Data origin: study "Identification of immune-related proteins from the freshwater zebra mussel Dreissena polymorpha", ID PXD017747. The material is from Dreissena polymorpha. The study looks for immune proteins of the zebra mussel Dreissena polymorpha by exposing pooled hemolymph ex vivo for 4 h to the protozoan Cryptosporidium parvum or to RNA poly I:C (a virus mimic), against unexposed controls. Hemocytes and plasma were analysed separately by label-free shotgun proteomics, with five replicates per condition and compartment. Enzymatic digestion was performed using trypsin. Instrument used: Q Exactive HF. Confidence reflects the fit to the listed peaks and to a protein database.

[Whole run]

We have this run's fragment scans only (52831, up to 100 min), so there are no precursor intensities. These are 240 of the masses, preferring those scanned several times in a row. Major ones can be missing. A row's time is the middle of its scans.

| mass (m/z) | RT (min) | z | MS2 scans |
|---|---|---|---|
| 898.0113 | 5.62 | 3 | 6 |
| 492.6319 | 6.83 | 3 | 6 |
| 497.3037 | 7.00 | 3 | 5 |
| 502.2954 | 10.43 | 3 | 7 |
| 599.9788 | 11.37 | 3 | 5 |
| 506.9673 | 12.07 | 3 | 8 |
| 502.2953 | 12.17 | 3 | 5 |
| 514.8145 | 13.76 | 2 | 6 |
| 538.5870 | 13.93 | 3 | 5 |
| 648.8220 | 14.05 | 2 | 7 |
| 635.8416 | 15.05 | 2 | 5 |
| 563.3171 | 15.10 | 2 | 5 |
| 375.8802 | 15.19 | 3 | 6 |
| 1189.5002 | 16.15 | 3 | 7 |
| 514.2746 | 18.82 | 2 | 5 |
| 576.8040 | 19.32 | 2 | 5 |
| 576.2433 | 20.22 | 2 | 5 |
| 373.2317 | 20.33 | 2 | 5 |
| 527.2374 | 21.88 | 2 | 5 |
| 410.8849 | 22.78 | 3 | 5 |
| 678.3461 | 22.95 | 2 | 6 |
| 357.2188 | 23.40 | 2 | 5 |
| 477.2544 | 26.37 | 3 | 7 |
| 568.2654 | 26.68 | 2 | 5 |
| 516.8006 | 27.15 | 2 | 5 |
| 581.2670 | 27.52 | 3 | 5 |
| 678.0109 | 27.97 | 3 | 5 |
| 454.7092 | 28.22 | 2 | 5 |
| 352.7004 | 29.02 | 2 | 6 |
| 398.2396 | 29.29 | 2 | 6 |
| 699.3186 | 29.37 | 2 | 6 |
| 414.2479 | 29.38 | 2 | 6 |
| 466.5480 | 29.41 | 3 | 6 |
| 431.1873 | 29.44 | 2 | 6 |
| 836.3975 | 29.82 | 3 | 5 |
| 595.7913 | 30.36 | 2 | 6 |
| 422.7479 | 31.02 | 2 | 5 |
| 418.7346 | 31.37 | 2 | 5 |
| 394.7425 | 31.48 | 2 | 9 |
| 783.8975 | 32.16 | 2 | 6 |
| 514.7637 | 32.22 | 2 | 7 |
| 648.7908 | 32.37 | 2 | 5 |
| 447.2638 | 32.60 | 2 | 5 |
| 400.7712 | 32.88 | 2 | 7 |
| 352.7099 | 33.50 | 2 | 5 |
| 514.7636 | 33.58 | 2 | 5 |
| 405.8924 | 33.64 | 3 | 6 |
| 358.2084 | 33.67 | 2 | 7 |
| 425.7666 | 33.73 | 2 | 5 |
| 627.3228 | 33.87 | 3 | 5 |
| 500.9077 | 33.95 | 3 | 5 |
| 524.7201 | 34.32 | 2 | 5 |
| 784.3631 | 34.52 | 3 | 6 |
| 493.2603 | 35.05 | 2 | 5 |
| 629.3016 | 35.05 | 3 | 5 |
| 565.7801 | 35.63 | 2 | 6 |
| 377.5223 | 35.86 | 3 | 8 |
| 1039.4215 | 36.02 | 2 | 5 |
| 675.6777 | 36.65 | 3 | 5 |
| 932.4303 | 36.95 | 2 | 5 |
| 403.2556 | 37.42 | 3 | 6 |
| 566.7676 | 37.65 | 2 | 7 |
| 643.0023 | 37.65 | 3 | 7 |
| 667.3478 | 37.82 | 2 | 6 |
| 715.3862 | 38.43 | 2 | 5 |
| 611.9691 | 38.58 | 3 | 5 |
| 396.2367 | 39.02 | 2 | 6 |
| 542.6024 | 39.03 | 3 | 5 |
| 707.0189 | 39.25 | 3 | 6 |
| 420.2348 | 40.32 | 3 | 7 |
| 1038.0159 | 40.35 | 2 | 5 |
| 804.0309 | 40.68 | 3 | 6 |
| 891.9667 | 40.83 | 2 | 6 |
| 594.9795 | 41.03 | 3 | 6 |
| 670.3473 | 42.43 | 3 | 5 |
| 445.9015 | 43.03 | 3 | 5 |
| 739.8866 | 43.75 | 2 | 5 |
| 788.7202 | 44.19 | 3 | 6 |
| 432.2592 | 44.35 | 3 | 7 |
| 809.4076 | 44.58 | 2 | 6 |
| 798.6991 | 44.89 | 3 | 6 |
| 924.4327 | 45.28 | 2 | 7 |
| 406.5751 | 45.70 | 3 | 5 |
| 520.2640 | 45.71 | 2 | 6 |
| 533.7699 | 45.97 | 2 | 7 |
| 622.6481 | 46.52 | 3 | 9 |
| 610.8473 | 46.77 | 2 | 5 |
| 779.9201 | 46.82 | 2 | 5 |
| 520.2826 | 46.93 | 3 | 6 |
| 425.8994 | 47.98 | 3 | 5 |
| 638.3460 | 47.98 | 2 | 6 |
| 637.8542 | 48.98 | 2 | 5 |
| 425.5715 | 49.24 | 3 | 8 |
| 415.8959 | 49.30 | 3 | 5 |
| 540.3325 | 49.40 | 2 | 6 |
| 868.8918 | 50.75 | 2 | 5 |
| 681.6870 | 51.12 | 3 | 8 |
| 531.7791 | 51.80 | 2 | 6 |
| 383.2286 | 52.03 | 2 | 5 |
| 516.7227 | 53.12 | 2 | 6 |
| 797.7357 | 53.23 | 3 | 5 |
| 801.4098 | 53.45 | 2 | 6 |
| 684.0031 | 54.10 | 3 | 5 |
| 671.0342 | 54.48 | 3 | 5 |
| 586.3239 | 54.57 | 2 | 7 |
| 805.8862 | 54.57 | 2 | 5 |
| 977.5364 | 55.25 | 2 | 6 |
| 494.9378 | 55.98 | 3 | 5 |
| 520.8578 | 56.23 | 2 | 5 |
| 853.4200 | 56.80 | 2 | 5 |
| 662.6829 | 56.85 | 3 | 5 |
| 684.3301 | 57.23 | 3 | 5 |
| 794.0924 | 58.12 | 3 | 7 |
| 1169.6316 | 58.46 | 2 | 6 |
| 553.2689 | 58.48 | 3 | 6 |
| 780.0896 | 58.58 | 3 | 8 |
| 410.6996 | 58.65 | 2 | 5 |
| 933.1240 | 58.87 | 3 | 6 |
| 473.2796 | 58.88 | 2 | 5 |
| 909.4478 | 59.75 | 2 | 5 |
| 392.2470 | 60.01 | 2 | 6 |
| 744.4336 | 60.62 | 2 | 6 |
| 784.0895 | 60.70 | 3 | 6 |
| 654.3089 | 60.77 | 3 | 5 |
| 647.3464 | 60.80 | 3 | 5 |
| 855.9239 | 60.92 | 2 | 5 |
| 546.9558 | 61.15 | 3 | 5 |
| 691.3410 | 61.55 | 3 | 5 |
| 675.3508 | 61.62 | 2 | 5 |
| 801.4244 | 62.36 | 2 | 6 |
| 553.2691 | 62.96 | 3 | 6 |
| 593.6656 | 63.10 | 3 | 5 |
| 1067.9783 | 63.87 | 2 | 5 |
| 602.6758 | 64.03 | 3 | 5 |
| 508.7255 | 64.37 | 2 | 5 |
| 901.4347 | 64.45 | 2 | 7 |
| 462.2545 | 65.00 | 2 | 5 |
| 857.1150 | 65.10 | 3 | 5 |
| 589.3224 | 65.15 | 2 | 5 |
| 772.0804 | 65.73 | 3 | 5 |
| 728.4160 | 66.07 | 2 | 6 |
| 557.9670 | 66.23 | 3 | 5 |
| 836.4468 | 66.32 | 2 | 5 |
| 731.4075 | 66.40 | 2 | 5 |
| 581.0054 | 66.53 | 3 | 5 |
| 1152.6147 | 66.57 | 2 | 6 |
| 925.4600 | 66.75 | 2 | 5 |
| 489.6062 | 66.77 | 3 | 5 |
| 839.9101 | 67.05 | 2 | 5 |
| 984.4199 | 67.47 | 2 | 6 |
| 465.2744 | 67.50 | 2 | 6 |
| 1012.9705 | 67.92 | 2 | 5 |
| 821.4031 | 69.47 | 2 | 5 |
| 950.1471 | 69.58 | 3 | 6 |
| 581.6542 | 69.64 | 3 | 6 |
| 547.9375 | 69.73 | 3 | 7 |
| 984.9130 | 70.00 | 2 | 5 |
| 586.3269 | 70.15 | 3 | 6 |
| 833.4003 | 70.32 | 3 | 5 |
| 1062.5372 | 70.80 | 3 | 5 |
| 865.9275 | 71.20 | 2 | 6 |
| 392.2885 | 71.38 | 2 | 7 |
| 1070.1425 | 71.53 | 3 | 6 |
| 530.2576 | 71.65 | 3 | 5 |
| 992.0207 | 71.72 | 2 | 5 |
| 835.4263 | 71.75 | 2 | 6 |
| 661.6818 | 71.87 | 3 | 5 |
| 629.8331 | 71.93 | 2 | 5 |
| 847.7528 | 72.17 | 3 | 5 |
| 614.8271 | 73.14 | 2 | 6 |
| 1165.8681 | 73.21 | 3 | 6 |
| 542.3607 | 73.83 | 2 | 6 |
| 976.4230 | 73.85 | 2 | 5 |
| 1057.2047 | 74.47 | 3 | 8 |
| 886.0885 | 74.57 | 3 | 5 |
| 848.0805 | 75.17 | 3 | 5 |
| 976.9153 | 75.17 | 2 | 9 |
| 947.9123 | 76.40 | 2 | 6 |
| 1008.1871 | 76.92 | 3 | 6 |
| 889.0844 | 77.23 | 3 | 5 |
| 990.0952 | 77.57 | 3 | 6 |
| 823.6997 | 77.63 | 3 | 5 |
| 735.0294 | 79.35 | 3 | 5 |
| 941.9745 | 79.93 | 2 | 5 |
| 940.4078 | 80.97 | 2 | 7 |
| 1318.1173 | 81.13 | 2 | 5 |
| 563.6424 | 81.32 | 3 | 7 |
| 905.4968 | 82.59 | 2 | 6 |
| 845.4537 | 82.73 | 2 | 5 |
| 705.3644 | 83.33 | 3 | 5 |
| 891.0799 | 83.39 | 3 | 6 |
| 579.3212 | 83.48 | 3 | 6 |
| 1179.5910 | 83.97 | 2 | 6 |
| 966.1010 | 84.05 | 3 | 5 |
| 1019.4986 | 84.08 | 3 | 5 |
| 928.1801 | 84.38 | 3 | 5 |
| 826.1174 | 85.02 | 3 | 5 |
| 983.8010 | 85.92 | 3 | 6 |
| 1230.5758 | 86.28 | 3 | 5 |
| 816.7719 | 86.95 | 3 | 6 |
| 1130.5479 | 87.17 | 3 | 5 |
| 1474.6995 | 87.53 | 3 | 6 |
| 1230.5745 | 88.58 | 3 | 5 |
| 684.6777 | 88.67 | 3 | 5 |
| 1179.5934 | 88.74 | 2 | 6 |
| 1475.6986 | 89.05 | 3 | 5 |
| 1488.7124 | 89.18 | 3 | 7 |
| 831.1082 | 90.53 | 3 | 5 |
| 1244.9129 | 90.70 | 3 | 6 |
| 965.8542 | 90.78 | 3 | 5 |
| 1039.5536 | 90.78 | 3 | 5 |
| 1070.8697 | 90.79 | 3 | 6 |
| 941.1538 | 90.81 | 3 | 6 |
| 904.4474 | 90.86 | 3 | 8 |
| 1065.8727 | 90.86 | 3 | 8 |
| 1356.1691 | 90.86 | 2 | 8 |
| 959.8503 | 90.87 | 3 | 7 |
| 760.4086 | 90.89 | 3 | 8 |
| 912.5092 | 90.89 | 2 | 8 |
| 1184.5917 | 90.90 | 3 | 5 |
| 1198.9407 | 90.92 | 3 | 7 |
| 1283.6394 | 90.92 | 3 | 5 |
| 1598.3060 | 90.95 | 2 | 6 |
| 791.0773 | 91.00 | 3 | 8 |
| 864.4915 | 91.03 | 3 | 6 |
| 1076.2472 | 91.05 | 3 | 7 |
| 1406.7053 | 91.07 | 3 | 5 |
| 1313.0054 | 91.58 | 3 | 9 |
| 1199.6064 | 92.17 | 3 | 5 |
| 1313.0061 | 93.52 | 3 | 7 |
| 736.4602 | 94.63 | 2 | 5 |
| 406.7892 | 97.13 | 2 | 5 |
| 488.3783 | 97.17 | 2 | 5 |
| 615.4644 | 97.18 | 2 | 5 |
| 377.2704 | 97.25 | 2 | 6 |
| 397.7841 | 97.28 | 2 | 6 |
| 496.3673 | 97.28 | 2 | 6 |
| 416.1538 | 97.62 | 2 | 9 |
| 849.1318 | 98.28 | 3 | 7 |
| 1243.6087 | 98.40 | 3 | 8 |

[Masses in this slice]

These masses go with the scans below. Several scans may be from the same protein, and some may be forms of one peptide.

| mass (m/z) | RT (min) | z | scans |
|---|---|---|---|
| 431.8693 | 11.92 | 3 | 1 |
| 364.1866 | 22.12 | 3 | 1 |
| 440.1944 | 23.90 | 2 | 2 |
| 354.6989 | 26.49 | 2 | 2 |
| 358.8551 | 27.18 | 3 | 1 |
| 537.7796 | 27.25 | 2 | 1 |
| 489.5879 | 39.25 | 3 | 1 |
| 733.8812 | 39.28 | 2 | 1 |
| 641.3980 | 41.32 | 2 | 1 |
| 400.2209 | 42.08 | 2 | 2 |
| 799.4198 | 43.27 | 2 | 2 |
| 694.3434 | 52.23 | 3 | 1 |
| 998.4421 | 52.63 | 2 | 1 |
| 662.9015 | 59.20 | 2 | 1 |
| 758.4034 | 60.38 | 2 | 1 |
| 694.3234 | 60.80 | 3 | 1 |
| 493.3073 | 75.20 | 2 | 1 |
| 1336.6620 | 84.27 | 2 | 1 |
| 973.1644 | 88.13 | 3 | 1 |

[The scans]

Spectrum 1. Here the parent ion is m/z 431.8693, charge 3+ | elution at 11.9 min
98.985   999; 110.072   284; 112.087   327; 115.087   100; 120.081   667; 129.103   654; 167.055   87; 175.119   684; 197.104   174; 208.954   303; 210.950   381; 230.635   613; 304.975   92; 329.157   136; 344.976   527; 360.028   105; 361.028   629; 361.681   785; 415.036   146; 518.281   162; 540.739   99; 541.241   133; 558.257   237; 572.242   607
Peak identities: 175.119 y1 +R | 230.635 y3++ +RE | 361.681 y5++ +FD | 540.739 y8++ +DQD | 329.157 b3 +GRD | 572.242 b5 +QD | 558.257 y4-NH3 | 197.104 b2-NH3 | 112.087 R-NH3 immonium | 120.081 F immonium | 541.241 y8++ iso1
Top hit: GRDQDFDRER, secure
Protein: RRM domain-containing protein (DPMN_064743, A0A9D4CCS4)

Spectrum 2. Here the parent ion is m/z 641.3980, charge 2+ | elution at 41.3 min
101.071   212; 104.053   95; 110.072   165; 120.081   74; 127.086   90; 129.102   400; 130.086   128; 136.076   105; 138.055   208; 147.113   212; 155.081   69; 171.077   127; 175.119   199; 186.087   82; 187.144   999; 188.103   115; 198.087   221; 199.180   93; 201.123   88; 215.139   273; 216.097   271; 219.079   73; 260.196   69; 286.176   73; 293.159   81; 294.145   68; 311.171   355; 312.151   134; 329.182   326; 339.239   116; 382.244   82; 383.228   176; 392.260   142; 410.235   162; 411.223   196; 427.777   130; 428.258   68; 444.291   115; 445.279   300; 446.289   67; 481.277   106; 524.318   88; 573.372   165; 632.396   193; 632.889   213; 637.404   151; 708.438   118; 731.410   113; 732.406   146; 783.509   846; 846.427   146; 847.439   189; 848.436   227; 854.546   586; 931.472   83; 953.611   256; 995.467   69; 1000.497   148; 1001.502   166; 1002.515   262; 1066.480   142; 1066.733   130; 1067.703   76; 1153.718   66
Peak identities: 147.113 y1 +K | 260.196 y2 +L | 445.279 y4 +GQ | 573.372 y5 +K | 783.509 y7 +PL | 392.260 y7++ | 854.546 y8 +A | 427.777 y8++ | 953.611 y9 +V | 1153.718 y11 +SL | 216.097 b2 +QS | 329.182 b3 +L | 129.102 y1-H2O | 130.086 y1-NH3 | 198.087 b2-H2O | 311.171 b3-H2O | 312.151 b3-NH3 | 410.235 b4-H2O | 411.223 b4-NH3 | 481.277 b5-H2O | 101.071 a1 | 188.103 a2 | 632.396 parent-H2O++ | 632.889 parent-NH3++ | 186.087 int(GQ) | 201.123 int(SL) | 339.239 int(PLK) | 524.318 int(PLKGQ) | 637.404 int(PLKGQL)
Top hit: QSLVAPLKGQLK, secure
Protein: MD-2-related lipid-recognition domain-containing protein (DPMN_108049, A0A9D4K845)

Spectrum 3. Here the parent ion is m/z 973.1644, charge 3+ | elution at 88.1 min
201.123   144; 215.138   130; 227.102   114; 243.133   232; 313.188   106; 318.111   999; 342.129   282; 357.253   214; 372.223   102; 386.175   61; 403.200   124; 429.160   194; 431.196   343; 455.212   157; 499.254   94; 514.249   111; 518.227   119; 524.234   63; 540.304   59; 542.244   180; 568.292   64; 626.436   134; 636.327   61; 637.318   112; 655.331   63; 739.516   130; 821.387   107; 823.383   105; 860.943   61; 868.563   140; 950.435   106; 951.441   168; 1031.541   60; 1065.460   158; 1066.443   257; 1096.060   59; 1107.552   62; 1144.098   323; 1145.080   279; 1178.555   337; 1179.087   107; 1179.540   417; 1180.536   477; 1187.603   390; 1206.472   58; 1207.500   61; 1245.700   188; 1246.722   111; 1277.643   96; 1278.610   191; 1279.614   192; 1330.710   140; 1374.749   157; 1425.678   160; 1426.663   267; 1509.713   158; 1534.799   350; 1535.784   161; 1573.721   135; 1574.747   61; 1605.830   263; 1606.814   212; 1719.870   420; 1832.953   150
Peak identities: 357.253 y3 +PIK | 626.436 y5 +RL | 739.516 y6 +L | 868.563 y7 +E | 1245.700 y10 +TFE | 1374.749 y11 +E | 1534.799 y12 +C[Carbamidomethyl] | 1605.830 y13 +A | 1719.870 y14 +N | 1832.953 y15 +L | 1144.098 y19++ | 1187.603 y20++ +S | 318.111 b3 +GME | 431.196 b4 +L | 1179.087 y20-NH3++ | 403.200 a4 | 342.129 int(PED) | 429.160 int(SPED) | 455.212 int(PEDL)
Top hit: GMELISPEDLLNAC[Carbamidomethyl]ETFEELRLPIK, secure
Protein: Vacuolar protein-sorting-associated protein 36 (DPMN_117245, A0A9D4KQ50)

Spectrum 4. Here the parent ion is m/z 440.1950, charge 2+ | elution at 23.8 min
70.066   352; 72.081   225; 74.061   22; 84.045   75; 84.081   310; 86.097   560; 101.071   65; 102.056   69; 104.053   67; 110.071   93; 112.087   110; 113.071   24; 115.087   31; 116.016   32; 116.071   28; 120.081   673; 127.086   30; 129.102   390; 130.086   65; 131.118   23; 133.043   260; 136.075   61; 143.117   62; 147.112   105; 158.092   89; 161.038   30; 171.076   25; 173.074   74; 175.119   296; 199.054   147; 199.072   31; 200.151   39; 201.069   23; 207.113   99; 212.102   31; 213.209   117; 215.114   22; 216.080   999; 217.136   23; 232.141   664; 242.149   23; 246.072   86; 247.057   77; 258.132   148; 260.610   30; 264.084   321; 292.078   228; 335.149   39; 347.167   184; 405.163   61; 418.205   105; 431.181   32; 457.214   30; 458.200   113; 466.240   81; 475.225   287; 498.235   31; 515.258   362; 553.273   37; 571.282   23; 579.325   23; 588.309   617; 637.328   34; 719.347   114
Peak identities: 175.119 y1 +R | 232.141 y2 +G | 347.167 y3 +D | 475.225 y4 +Q | 588.309 y5 +L | 719.347 y6 +M | 292.078 b2 +C[Carbamidomethyl]M | 405.163 b3 +L | 158.092 y1-NH3 | 215.114 y2-NH3 | 457.214 y4-H2O | 458.200 y4-NH3 | 571.282 y5-NH3 | 133.043 a1 | 264.084 a2 | 242.149 int(LQ) | 84.045 Q-NH3 immonium | 86.097 L/I immonium | 101.071 Q immonium | 104.053 M immonium | 112.087 R-NH3 immonium
Top hit: C[Carbamidomethyl]MLQDGR, secure
Protein: Sm protein B (DPMN_170371, A0A9D4DXQ6)

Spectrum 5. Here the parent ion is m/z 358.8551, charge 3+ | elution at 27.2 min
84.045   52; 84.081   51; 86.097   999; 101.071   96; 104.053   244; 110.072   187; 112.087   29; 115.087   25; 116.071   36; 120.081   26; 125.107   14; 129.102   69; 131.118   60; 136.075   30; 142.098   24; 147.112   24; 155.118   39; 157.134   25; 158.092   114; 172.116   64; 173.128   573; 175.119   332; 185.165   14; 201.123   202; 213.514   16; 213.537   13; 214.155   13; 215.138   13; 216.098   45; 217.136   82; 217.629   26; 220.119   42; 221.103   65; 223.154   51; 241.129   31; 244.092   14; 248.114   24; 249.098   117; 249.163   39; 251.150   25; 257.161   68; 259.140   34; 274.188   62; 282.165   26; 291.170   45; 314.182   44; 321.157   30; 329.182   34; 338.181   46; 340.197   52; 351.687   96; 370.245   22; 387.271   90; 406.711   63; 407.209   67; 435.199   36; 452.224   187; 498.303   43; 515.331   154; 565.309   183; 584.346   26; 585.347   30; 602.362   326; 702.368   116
Peak identities: 175.119 y1 +R | 338.181 y2 +Y | 452.224 y3 +N | 565.309 y4 +I | 702.368 y5 +H | 351.687 y5++ | 158.092 y1-NH3 | 321.157 y2-NH3 | 435.199 y3-NH3 | 217.136 a2 | 223.154 int(HI-CO) | 251.150 int(HI) | 84.045 Q-NH3 immonium | 86.097 L/I immonium | 101.071 Q immonium | 104.053 M immonium | 110.072 H immonium | 112.087 R-NH3 immonium | 136.075 Y immonium
Top hit: MLQHINYR, secure
Protein: Sm protein B (DPMN_170371, A0A9D4DXQ6)

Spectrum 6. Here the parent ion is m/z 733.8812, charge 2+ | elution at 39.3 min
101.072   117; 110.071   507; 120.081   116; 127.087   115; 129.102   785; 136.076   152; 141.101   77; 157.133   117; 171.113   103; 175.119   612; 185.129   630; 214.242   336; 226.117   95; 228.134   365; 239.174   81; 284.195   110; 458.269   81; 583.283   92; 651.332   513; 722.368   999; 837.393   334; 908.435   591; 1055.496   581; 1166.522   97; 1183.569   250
Peak identities: 175.119 y1 +R | 651.332 y5 | 722.368 y6 +A | 837.393 y7 +D | 908.435 y8 +A | 1055.496 y9 +F | 1183.569 y10 +Q | 185.129 b2 +LA | 284.195 b3 +V | 1166.522 y10-NH3 | 583.283 y10-H2O++ | 157.133 a2 | 171.113 int(AV) | 226.117 int(PQ) | 228.134 int(VQ) | 101.072 Q immonium | 110.071 H immonium | 120.081 F immonium
Top hit: LAVQFADAPQNHR, secure
Protein: RRM domain-containing protein (DPMN_064743, A0A9D4CCS4)

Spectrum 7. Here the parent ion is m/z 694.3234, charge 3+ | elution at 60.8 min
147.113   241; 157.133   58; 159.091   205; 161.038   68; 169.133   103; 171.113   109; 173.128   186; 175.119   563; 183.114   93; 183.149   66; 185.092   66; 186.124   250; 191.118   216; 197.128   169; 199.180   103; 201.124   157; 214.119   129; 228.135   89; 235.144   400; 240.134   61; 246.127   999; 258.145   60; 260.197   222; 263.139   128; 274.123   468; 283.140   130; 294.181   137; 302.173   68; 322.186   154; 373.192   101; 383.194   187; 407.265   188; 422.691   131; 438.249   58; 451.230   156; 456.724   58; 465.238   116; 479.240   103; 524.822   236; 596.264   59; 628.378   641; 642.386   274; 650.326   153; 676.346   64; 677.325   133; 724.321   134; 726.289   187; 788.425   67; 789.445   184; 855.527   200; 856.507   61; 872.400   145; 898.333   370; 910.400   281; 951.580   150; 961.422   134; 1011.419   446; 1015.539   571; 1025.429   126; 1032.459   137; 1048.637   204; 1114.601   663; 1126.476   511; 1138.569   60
Peak identities: 175.119 y1 +R | 322.186 y2 +F | 451.230 y3 +E | 726.289 y5 +C[Carbamidomethyl]D | 898.333 y7 +GD | 1011.419 y8 +L | 422.691 b7++ | 479.240 b8++ +L | 191.118 a2
Top hit: AFDKHMNLILGDC[Carbamidomethyl]DEFR, probable
Protein: Sm protein B (DPMN_170371, A0A9D4DXQ6)

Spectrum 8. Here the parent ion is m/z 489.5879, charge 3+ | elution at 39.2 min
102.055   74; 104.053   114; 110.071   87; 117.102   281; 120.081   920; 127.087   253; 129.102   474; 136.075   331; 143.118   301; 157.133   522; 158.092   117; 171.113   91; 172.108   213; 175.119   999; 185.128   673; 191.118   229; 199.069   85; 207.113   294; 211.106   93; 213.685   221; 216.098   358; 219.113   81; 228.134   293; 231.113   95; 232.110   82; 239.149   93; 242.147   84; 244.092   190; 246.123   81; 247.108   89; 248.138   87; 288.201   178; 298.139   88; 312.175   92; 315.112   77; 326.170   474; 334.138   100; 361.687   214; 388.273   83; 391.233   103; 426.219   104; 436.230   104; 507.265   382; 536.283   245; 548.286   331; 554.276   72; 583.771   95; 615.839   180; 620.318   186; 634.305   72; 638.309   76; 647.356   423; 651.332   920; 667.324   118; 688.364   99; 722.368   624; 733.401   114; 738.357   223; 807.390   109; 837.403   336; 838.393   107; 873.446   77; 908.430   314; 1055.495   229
The same neutral mass as scan 6, at another charge and at about the same time. Shared peaks include that scan's b2, y1, y5, y6, y7, y8 and y9.
Peak identities: 175.119 y1 +R | 312.175 y2 +H | 426.219 y3 +N | 554.276 y4 +Q | 651.332 y5 +P | 326.170 y5++ | 722.368 y6 +A | 361.687 y6++ | 837.403 y7 +D | 908.430 y8 +A | 1055.495 y9 +F | 185.128 b2 +LA | 158.092 y1-NH3 | 634.305 y5-NH3 | 583.771 y10-NH3++ | 638.309 b12-NH3++ | 157.133 a2 | 143.118 int(AV-CO) | 171.113 int(AV) | 191.118 int(FA-CO) | 219.113 int(FA) | 228.134 int(VQ) | 334.138 int(FAD) | 110.071 H immonium | 120.081 F immonium
Top hit: LAVQFADAPQNHR, secure
Protein: RRM domain-containing protein (DPMN_064743, A0A9D4CCS4)
Likely co-fragmented peptide: AAVAMPYTR/2 at m/z 490.25, with 242.147 b3 | 536.283 y4 | 667.324 y5 | 738.357 y6

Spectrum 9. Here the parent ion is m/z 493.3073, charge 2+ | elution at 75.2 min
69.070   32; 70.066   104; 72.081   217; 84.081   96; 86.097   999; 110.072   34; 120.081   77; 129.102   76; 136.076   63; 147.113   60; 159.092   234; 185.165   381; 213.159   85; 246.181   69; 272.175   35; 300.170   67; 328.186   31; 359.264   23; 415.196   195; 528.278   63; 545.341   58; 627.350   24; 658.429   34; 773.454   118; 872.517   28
Peak identities: 147.113 y1 +K | 246.181 y2 +V | 359.264 y3 +I | 545.341 y4 +W | 658.429 y5 +L | 773.454 y6 +D | 872.517 y7 +V | 213.159 b2 +IV | 328.186 b3 +D | 627.350 b5 +LW | 129.102 y1-H2O | 185.165 a2 | 272.175 int(LW-CO) | 300.170 int(LW) | 415.196 int(DLW) | 528.278 int(DLWI) | 72.081 V immonium | 84.081 K-NH3 immonium | 86.097 L/I immonium | 159.092 W immonium
Top hit: IVDLWIVK, secure
Protein: RRM domain-containing protein (DPMN_064743, A0A9D4CCS4)

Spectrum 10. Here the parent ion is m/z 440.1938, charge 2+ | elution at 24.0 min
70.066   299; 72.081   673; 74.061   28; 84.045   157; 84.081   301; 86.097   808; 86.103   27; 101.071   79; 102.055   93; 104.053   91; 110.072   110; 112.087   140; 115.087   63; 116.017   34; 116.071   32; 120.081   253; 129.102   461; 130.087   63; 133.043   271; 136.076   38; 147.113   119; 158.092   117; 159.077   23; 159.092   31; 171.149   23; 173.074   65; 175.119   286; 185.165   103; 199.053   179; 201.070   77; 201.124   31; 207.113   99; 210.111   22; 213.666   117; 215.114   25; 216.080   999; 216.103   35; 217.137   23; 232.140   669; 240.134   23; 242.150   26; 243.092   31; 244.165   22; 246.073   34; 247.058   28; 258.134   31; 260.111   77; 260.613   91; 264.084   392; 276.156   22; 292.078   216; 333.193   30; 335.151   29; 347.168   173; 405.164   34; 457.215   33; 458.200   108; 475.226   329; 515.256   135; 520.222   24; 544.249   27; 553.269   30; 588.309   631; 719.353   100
The same precursor as scan 4 and at about the same time. Recurring here: scan 4's b2, b3, y1, y2, y3, y4, y5 and y6.
Peak identities: 175.119 y1 +R | 232.140 y2 +G | 347.168 y3 +D | 475.226 y4 +Q | 588.309 y5 +L | 719.353 y6 +M | 292.078 b2 +C[Carbamidomethyl]M | 405.164 b3 +L | 158.092 y1-NH3 | 215.114 y2-NH3 | 457.215 y4-H2O | 458.200 y4-NH3 | 133.043 a1 | 264.084 a2 | 242.150 int(LQ) | 84.045 Q-NH3 immonium | 86.097 L/I immonium | 101.071 Q immonium | 104.053 M immonium | 112.087 R-NH3 immonium
Top hit: C[Carbamidomethyl]MLQDGR, secure
Protein: Sm protein B (DPMN_170371, A0A9D4DXQ6)

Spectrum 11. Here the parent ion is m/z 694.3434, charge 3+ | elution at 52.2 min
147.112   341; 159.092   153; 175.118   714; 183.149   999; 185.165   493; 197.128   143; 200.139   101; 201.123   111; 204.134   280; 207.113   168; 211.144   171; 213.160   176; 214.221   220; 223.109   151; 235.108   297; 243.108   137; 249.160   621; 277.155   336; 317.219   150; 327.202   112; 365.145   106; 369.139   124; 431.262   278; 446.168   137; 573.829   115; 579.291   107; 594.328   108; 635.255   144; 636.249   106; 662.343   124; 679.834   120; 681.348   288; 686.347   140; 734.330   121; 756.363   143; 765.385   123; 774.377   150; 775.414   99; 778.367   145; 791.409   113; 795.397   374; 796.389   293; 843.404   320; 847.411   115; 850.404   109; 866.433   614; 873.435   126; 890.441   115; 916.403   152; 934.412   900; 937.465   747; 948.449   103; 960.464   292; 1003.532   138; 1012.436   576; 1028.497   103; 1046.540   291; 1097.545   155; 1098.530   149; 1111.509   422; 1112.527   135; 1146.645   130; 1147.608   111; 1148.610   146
Peak identities: 147.112 y1 +K | 204.134 y2 +G | 317.219 y3 +L | 431.262 y4 +N | 594.328 y5 +Y | 681.348 y6 +S | 795.397 y7 +N | 866.433 y8 +A | 937.465 y9 +A | 1147.608 y11 +PI | 774.377 b7 | 934.412 b8 +C[Carbamidomethyl] | 778.367 y7-NH3 | 756.363 b7-H2O | 916.403 b8-H2O | 365.145 int(NSY) | 446.168 int(GIDC[Carbamidomethyl]) | 1148.610 y11 iso1
Top hit: KIGIDC[Carbamidomethyl]SC[Carbamidomethyl]PIAANSYNLGK, secure
Protein: MD-2-related lipid-recognition domain-containing protein (DPMN_108049, A0A9D4K845)

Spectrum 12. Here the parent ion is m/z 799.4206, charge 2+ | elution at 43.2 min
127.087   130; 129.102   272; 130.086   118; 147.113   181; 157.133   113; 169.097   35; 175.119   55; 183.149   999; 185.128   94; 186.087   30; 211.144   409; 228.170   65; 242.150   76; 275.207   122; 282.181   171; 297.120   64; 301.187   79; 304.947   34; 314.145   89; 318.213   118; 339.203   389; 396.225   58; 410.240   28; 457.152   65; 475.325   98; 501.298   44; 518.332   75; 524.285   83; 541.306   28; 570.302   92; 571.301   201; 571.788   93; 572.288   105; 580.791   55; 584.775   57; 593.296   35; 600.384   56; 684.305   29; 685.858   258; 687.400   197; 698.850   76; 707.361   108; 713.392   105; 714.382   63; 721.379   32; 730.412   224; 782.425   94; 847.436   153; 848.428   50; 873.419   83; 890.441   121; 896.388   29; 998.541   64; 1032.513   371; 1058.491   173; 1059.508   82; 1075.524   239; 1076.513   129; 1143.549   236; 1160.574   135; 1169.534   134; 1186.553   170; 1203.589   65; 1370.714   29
Peak identities: 147.113 y1 +K | 318.213 y2 +K[Carbamyl] | 518.332 y4 +SL | 730.412 y6 +PD | 890.441 y7 +C[Carbamidomethyl] | 1075.524 y9 +GQ | 1203.589 y10 +Q | 707.361 y12++ +PI | 185.128 b2 +LA | 282.181 b3 +P | 129.102 y1-H2O | 130.086 y1-NH3 | 301.187 y2-NH3 | 501.298 y4-NH3 | 713.392 y6-NH3 | 873.419 y7-NH3 | 1058.491 y9-NH3 | 1186.553 y10-NH3 | 593.296 y10-H2O++ | 698.850 y12-NH3++ | 157.133 a2 | 314.145 int(QGQ) | 339.203 int(PIQ) | 396.225 int(PIQG) | 410.240 int(APIQ) | 524.285 int(PIQGQ)
Top hit: LAPIQGQC[Carbamidomethyl]PDSLK[Carbamyl]K, favoured / [Carbamyl]-LAPIQGQC[Carbamidomethyl]PDSLKK, outside chance
Localization is not certain.
Protein: MD-2-related lipid-recognition domain-containing protein (DPMN_108049, A0A9D4K845)

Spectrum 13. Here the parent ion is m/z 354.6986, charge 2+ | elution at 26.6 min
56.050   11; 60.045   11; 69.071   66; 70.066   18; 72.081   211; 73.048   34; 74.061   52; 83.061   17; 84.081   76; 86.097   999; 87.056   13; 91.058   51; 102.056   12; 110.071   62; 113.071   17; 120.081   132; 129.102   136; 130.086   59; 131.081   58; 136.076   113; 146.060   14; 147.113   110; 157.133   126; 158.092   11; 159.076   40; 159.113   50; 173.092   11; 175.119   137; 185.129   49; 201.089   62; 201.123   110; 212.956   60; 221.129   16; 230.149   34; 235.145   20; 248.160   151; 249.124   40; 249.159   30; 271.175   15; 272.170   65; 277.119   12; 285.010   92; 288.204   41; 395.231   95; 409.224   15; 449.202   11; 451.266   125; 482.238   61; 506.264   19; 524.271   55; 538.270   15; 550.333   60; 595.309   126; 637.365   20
Peak identities: none made
Top hit: none found

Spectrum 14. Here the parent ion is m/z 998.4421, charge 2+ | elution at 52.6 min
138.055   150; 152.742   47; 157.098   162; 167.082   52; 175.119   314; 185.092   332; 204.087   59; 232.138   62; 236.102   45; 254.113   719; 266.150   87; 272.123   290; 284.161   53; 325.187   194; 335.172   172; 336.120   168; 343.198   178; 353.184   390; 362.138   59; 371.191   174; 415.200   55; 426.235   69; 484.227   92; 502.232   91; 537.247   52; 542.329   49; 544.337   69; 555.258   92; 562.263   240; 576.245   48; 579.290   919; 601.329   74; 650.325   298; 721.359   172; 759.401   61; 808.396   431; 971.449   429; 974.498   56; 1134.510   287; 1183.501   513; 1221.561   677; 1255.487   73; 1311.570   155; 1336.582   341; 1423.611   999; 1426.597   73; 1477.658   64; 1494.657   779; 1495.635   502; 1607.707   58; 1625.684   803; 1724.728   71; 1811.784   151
Peak identities: 175.119 y1 +R | 579.290 y5 | 650.325 y6 +A | 721.359 y7 +A | 808.396 y8 +S | 971.449 y9 +Y | 1134.510 y10 +Y | 1221.561 y11 +S | 1336.582 y12 +D | 1423.611 y13 +S | 1494.657 y14 +A | 1625.684 y15 +M | 1811.784 y17 +SV | 185.092 b2 +SP | 272.123 b3 +S | 371.191 b4 +V | 502.232 b5 +M | 562.263 y5-NH3 | 167.082 b2-H2O | 254.113 b3-H2O | 353.184 b4-H2O | 484.227 b5-H2O | 555.258 b6-H2O | 157.098 a2 | 343.198 a4 | 266.150 int(PSV-H2O) | 284.161 int(PSV) | 415.200 int(PSVM)
Top hit: SPSVMASDSYYSAAPGSYR, secure
Protein: RRM domain-containing protein (DPMN_064743, A0A9D4CCS4)
Likely co-fragmented peptide: GYDAYDGAPYC[Carbamidomethyl]DVTSEGR/2 at m/z 998.41, with 232.138 y2 | 336.120 b3 | 1183.501 y10 | 1311.570 y12 | 1426.597 y13

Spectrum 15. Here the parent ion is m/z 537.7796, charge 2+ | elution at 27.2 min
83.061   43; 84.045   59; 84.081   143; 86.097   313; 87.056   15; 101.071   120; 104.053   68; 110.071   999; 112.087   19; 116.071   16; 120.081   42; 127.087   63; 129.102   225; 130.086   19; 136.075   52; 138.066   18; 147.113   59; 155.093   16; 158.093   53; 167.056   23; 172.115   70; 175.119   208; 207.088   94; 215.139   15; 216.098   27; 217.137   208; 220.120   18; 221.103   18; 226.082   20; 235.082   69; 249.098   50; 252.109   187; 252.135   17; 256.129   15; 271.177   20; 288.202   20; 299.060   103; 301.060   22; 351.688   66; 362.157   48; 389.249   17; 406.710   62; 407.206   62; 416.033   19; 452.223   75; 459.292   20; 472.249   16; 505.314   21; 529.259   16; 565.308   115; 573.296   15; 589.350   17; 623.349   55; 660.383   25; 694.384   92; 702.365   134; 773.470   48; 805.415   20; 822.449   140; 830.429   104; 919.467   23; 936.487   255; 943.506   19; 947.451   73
Same neutral mass as scan 5, in a different charge state and at about the same time. The peaks in common include scan 5's y1, y3, y4, y5 and y5++.
Peak identities: 175.119 y1 +R | 452.223 y3 +NY | 565.308 y4 +I | 702.365 y5 +H | 351.688 y5++ | 830.429 y6 +Q | 943.506 y7 +L | 158.093 y1-NH3 | 407.206 y6-NH3++ | 217.137 a2 | 529.259 parent-NH3++ | 84.045 Q-NH3 immonium | 86.097 L/I immonium | 87.056 N immonium | 101.071 Q immonium | 104.053 M immonium | 110.071 H immonium | 112.087 R-NH3 immonium | 136.075 Y immonium
Top hit: MLQHINYR, probable
Protein: Sm protein B (DPMN_170371, A0A9D4DXQ6)
Likely co-fragmented peptide: HNQASFTLR/2 at m/z 537.28, with 252.109 b2 | 288.202 y2 | 389.249 y3 | 623.349 y5 | 694.384 y6 | 822.449 y7 | 936.487 y8

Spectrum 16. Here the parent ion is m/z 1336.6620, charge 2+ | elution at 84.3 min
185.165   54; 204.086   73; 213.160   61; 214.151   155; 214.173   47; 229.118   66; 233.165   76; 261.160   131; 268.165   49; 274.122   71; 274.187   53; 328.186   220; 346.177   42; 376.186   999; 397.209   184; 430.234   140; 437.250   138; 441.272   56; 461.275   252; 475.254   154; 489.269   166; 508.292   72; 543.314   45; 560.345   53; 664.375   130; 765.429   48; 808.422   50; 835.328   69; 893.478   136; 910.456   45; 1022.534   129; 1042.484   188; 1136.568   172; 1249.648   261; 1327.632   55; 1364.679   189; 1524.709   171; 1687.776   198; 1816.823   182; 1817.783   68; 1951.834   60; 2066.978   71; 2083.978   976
Peak identities: 274.187 y2 +VR | 437.250 y3 +Y | 508.292 y4 +A | 664.375 y6 +GV | 765.429 y7 +T | 893.478 y8 +Q | 1022.534 y9 +E | 1136.568 y10 +N | 1249.648 y11 +L | 1364.679 y12 +D | 1524.709 y13 +C[Carbamidomethyl] | 1687.776 y14 +Y | 1816.823 y15 +E | 2083.978 y18 +PGL | 1042.484 y18++ | 261.160 b2 +LF | 376.186 b3 +D | 489.269 b4 +L | 2066.978 y18-NH3 | 233.165 a2 | 461.275 a4 | 1327.632 parent-NH3++ | 185.165 int(LV-CO) | 213.160 int(LV) | 229.118 int(DL) | 268.165 int(PGL) | 328.186 int(DLV) | 397.209 int(PGLE) | 475.254 int(FDLV)
Top hit: LFDLVPGLEYC[Carbamidomethyl]DLNEQTGVAYVR picked at isotope +1, secure
Protein: RRM domain-containing protein (DPMN_064743, A0A9D4CCS4)

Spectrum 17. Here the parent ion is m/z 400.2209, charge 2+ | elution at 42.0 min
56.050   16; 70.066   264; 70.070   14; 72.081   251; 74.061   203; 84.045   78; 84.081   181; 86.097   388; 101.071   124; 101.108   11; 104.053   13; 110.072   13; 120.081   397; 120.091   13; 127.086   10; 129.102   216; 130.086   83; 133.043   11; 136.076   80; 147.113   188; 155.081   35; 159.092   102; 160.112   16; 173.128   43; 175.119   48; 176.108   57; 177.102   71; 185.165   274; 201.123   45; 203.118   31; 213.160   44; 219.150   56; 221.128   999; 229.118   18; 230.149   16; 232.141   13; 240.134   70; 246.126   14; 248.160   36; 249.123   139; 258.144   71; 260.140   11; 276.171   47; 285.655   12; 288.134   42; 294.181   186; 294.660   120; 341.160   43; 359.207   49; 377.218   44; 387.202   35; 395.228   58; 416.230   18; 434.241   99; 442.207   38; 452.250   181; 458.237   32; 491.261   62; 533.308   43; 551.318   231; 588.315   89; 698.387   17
Peak identities: 147.113 y1 +K | 294.181 y2 +F | 395.228 y3 +T | 452.250 y4 +G | 551.318 y5 +V | 698.387 y6 +F | 249.123 b2 +TF | 129.102 y1-H2O | 130.086 y1-NH3 | 276.171 y2-H2O | 377.218 y3-H2O | 434.241 y4-H2O | 533.308 y5-H2O | 387.202 b4-H2O | 74.061 a1 | 221.128 a2 | 240.134 int(VGT-H2O) | 258.144 int(VGT) | 72.081 V immonium | 84.081 K-NH3 immonium | 101.108 K immonium | 120.081 F immonium
Top hit: TFVGTFK, secure
Protein: Sm protein B (DPMN_170371, A0A9D4DXQ6)

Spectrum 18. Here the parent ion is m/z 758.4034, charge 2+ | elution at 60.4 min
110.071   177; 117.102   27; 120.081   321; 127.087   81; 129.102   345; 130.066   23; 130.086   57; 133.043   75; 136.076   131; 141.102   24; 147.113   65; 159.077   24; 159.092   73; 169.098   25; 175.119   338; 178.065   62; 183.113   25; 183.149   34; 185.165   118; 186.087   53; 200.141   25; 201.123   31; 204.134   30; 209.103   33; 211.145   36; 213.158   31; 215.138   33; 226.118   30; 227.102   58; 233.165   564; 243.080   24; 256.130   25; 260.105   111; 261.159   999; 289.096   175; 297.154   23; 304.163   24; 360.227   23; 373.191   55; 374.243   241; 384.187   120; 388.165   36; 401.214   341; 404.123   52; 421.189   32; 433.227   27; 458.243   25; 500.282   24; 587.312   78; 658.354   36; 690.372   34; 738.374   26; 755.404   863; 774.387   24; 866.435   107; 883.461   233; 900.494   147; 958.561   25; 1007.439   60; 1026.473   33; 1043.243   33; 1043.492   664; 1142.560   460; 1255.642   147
Peak identities: 175.119 y1 +R | 304.163 y2 +E | 401.214 y3 +P | 500.282 y4 +V | 587.312 y5 +S | 658.354 y6 +A | 755.404 y7 +P | 883.461 y8 +Q | 1043.492 y9 +C[Carbamidomethyl] | 1142.560 y10 +V | 1255.642 y11 +I | 261.159 b2 +LF | 374.243 b3 +I | 384.187 y3-NH3 | 738.374 y7-NH3 | 866.435 y8-NH3 | 433.227 y8-H2O++ | 1026.473 y9-NH3 | 233.165 a2 | 141.102 int(PA-CO) | 159.077 int(AS) | 169.098 int(PA) | 185.165 int(IV-CO) | 213.158 int(IV) | 226.118 int(QP) | 227.102 int(PE) | 256.130 int(PAS) | 260.105 int(VC[Carbamidomethyl]) | 289.096 int(C[Carbamidomethyl]Q) | 297.154 int(QPA) | 360.227 int(FIV) | 373.191 int(IVC[Carbamidomethyl]) | 388.165 int(VC[Carbamidomethyl]Q) | 120.081 F immonium | 133.043 C(cam) immonium
Top hit: LFIVC[Carbamidomethyl]QPASVPER, secure
Protein: RRM domain-containing protein (DPMN_064743, A0A9D4CCS4)

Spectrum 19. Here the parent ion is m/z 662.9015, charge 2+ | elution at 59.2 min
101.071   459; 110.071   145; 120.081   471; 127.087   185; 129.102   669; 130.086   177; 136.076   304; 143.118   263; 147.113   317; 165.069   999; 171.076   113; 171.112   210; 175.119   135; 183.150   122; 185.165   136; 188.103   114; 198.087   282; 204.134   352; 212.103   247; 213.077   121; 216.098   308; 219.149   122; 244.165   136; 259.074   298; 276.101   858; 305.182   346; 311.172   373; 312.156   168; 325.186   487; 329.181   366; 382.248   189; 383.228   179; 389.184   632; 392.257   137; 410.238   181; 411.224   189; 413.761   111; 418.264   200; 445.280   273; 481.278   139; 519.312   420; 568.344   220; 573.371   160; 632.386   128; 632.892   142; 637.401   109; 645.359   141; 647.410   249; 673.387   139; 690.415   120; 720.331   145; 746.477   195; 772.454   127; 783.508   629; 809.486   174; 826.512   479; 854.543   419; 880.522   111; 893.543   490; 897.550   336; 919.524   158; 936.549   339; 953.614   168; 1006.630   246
Against scan 2, this peptide measures about 43.01 Da heavier. Recurring here: scan 2's b2, b3, y1 and y4. Moved by the same mass, divided by the ion's charge: scan 2's y7 to 826.512, y7++ to 413.761, y8 to 897.550.
Peak identities: 147.113 y1 +K | 445.280 y4 +GQL | 826.512 y7 +PLK[Carbamyl] | 413.761 y7++ | 897.550 y8 +A | 216.098 b2 +QS | 329.181 b3 +L | 880.522 b8 | 129.102 y1-H2O | 130.086 y1-NH3 | 809.486 y7-NH3 | 198.087 b2-H2O | 311.172 b3-H2O | 312.156 b3-NH3 | 410.238 b4-H2O | 411.224 b4-NH3 | 481.278 b5-H2O | 101.071 a1 | 188.103 a2 | 382.248 int(PLK[Carbamyl])
Top hit: QSLVAPLK[Carbamyl]GQLK, favoured
Protein: MD-2-related lipid-recognition domain-containing protein (DPMN_108049, A0A9D4K845), if the peptide is right

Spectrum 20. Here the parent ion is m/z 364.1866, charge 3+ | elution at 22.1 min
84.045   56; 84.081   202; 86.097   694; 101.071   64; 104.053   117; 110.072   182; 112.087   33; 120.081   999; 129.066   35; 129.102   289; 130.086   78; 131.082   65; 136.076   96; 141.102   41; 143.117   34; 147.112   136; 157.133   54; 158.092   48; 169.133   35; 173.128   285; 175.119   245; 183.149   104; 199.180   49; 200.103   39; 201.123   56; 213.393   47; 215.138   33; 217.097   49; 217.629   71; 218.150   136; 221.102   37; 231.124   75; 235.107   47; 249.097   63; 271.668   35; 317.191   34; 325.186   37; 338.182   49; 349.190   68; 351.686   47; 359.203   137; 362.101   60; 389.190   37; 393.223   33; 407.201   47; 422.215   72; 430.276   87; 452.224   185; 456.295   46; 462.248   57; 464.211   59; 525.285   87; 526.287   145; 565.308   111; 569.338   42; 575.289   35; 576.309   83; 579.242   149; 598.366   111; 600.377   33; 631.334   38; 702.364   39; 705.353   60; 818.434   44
Against scan 15, this peptide measures about 15.99 Da heavier. The peaks in common include that scan's y1, y3, y4, y5 and y5++.
Peak identities: 175.119 y1 +R | 338.182 y2 +Y | 452.224 y3 +N | 565.308 y4 +I | 702.364 y5 +H | 351.686 y5++ | 389.190 b3 +M[Oxidation]LQ | 158.092 y1-NH3 | 407.201 y6-NH3++ | 325.186 b3-CH4SO | 462.248 b4-CH4SO | 84.045 Q-NH3 immonium | 86.097 L/I immonium | 101.071 Q immonium | 104.053 M immonium | 110.072 H immonium | 112.087 R-NH3 immonium | 136.076 Y immonium
Top hit: M[Oxidation]LQHINYR, secure
Protein: Sm protein B (DPMN_170371, A0A9D4DXQ6)
Likely co-fragmented peptide: GAAVIAAR/2 at m/z 364.72, with 129.066 b2 | 200.103 b3 | 317.191 y3 | 430.276 y4 | 600.377 y6

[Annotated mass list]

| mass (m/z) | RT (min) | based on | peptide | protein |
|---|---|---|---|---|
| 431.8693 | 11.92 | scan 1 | GRDQDFDRER | RRM domain-containing protein (A0A9D4CCS4) |
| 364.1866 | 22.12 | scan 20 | M[Oxidation]LQHINYR | Sm protein B (A0A9D4DXQ6) |
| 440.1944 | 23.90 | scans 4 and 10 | C[Carbamidomethyl]MLQDGR | Sm protein B (A0A9D4DXQ6) |
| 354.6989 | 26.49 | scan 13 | unassigned | - |
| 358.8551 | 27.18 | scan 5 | MLQHINYR | Sm protein B (A0A9D4DXQ6) |
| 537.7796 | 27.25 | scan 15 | MLQHINYR | Sm protein B (A0A9D4DXQ6) |
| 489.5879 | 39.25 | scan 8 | LAVQFADAPQNHR | RRM domain-containing protein (A0A9D4CCS4) |
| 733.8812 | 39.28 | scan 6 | LAVQFADAPQNHR | RRM domain-containing protein (A0A9D4CCS4) |
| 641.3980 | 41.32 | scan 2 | QSLVAPLKGQLK | MD-2-related lipid-recognition domain-containing protein (A0A9D4K845) |
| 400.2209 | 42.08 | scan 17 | TFVGTFK | Sm protein B (A0A9D4DXQ6) |
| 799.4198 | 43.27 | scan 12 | LAPIQGQC[Carbamidomethyl]PDSLK[Carbamyl]K (site uncertain) | MD-2-related lipid-recognition domain-containing protein (A0A9D4K845) |
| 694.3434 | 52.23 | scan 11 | KIGIDC[Carbamidomethyl]SC[Carbamidomethyl]PIAANSYNLGK | MD-2-related lipid-recognition domain-containing protein (A0A9D4K845) |
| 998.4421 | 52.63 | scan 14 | SPSVMASDSYYSAAPGSYR | RRM domain-containing protein (A0A9D4CCS4) |
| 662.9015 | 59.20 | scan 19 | QSLVAPLK[Carbamyl]GQLK (uncertain) | MD-2-related lipid-recognition domain-containing protein (A0A9D4K845), if the peptide is right |
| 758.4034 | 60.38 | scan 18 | LFIVC[Carbamidomethyl]QPASVPER | RRM domain-containing protein (A0A9D4CCS4) |
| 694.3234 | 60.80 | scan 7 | AFDKHMNLILGDC[Carbamidomethyl]DEFR | Sm protein B (A0A9D4DXQ6) |
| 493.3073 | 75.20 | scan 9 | IVDLWIVK | RRM domain-containing protein (A0A9D4CCS4) |
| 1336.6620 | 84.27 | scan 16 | LFDLVPGLEYC[Carbamidomethyl]DLNEQTGVAYVR picked at isotope +1 | RRM domain-containing protein (A0A9D4CCS4) |
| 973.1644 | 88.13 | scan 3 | GMELISPEDLLNAC[Carbamidomethyl]ETFEELRLPIK | Vacuolar protein-sorting-associated protein 36 (A0A9D4KQ50) |

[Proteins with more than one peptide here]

- Scans 1, 6, 8, 9, 14, 16 and 18: 6 peptides of RRM domain-containing protein (DPMN_064743, A0A9D4CCS4). These scans cover residues 35-42, 227-236, 320-342, 367-398 and 489-501 of its 577 residues.
- Scans 2, 11 and 12: 3 peptides of MD-2-related lipid-recognition domain-containing protein (DPMN_108049, A0A9D4K845). These scans cover residues 94-105 and 135-166 of its 204 residues. Scan 19 may belong here too.
- Scans 4, 5, 7, 10, 15, 17 and 20: 4 peptides of Sm protein B (DPMN_170371, A0A9D4DXQ6). These scans cover residues 9-16 and 19-49 of its 178 residues.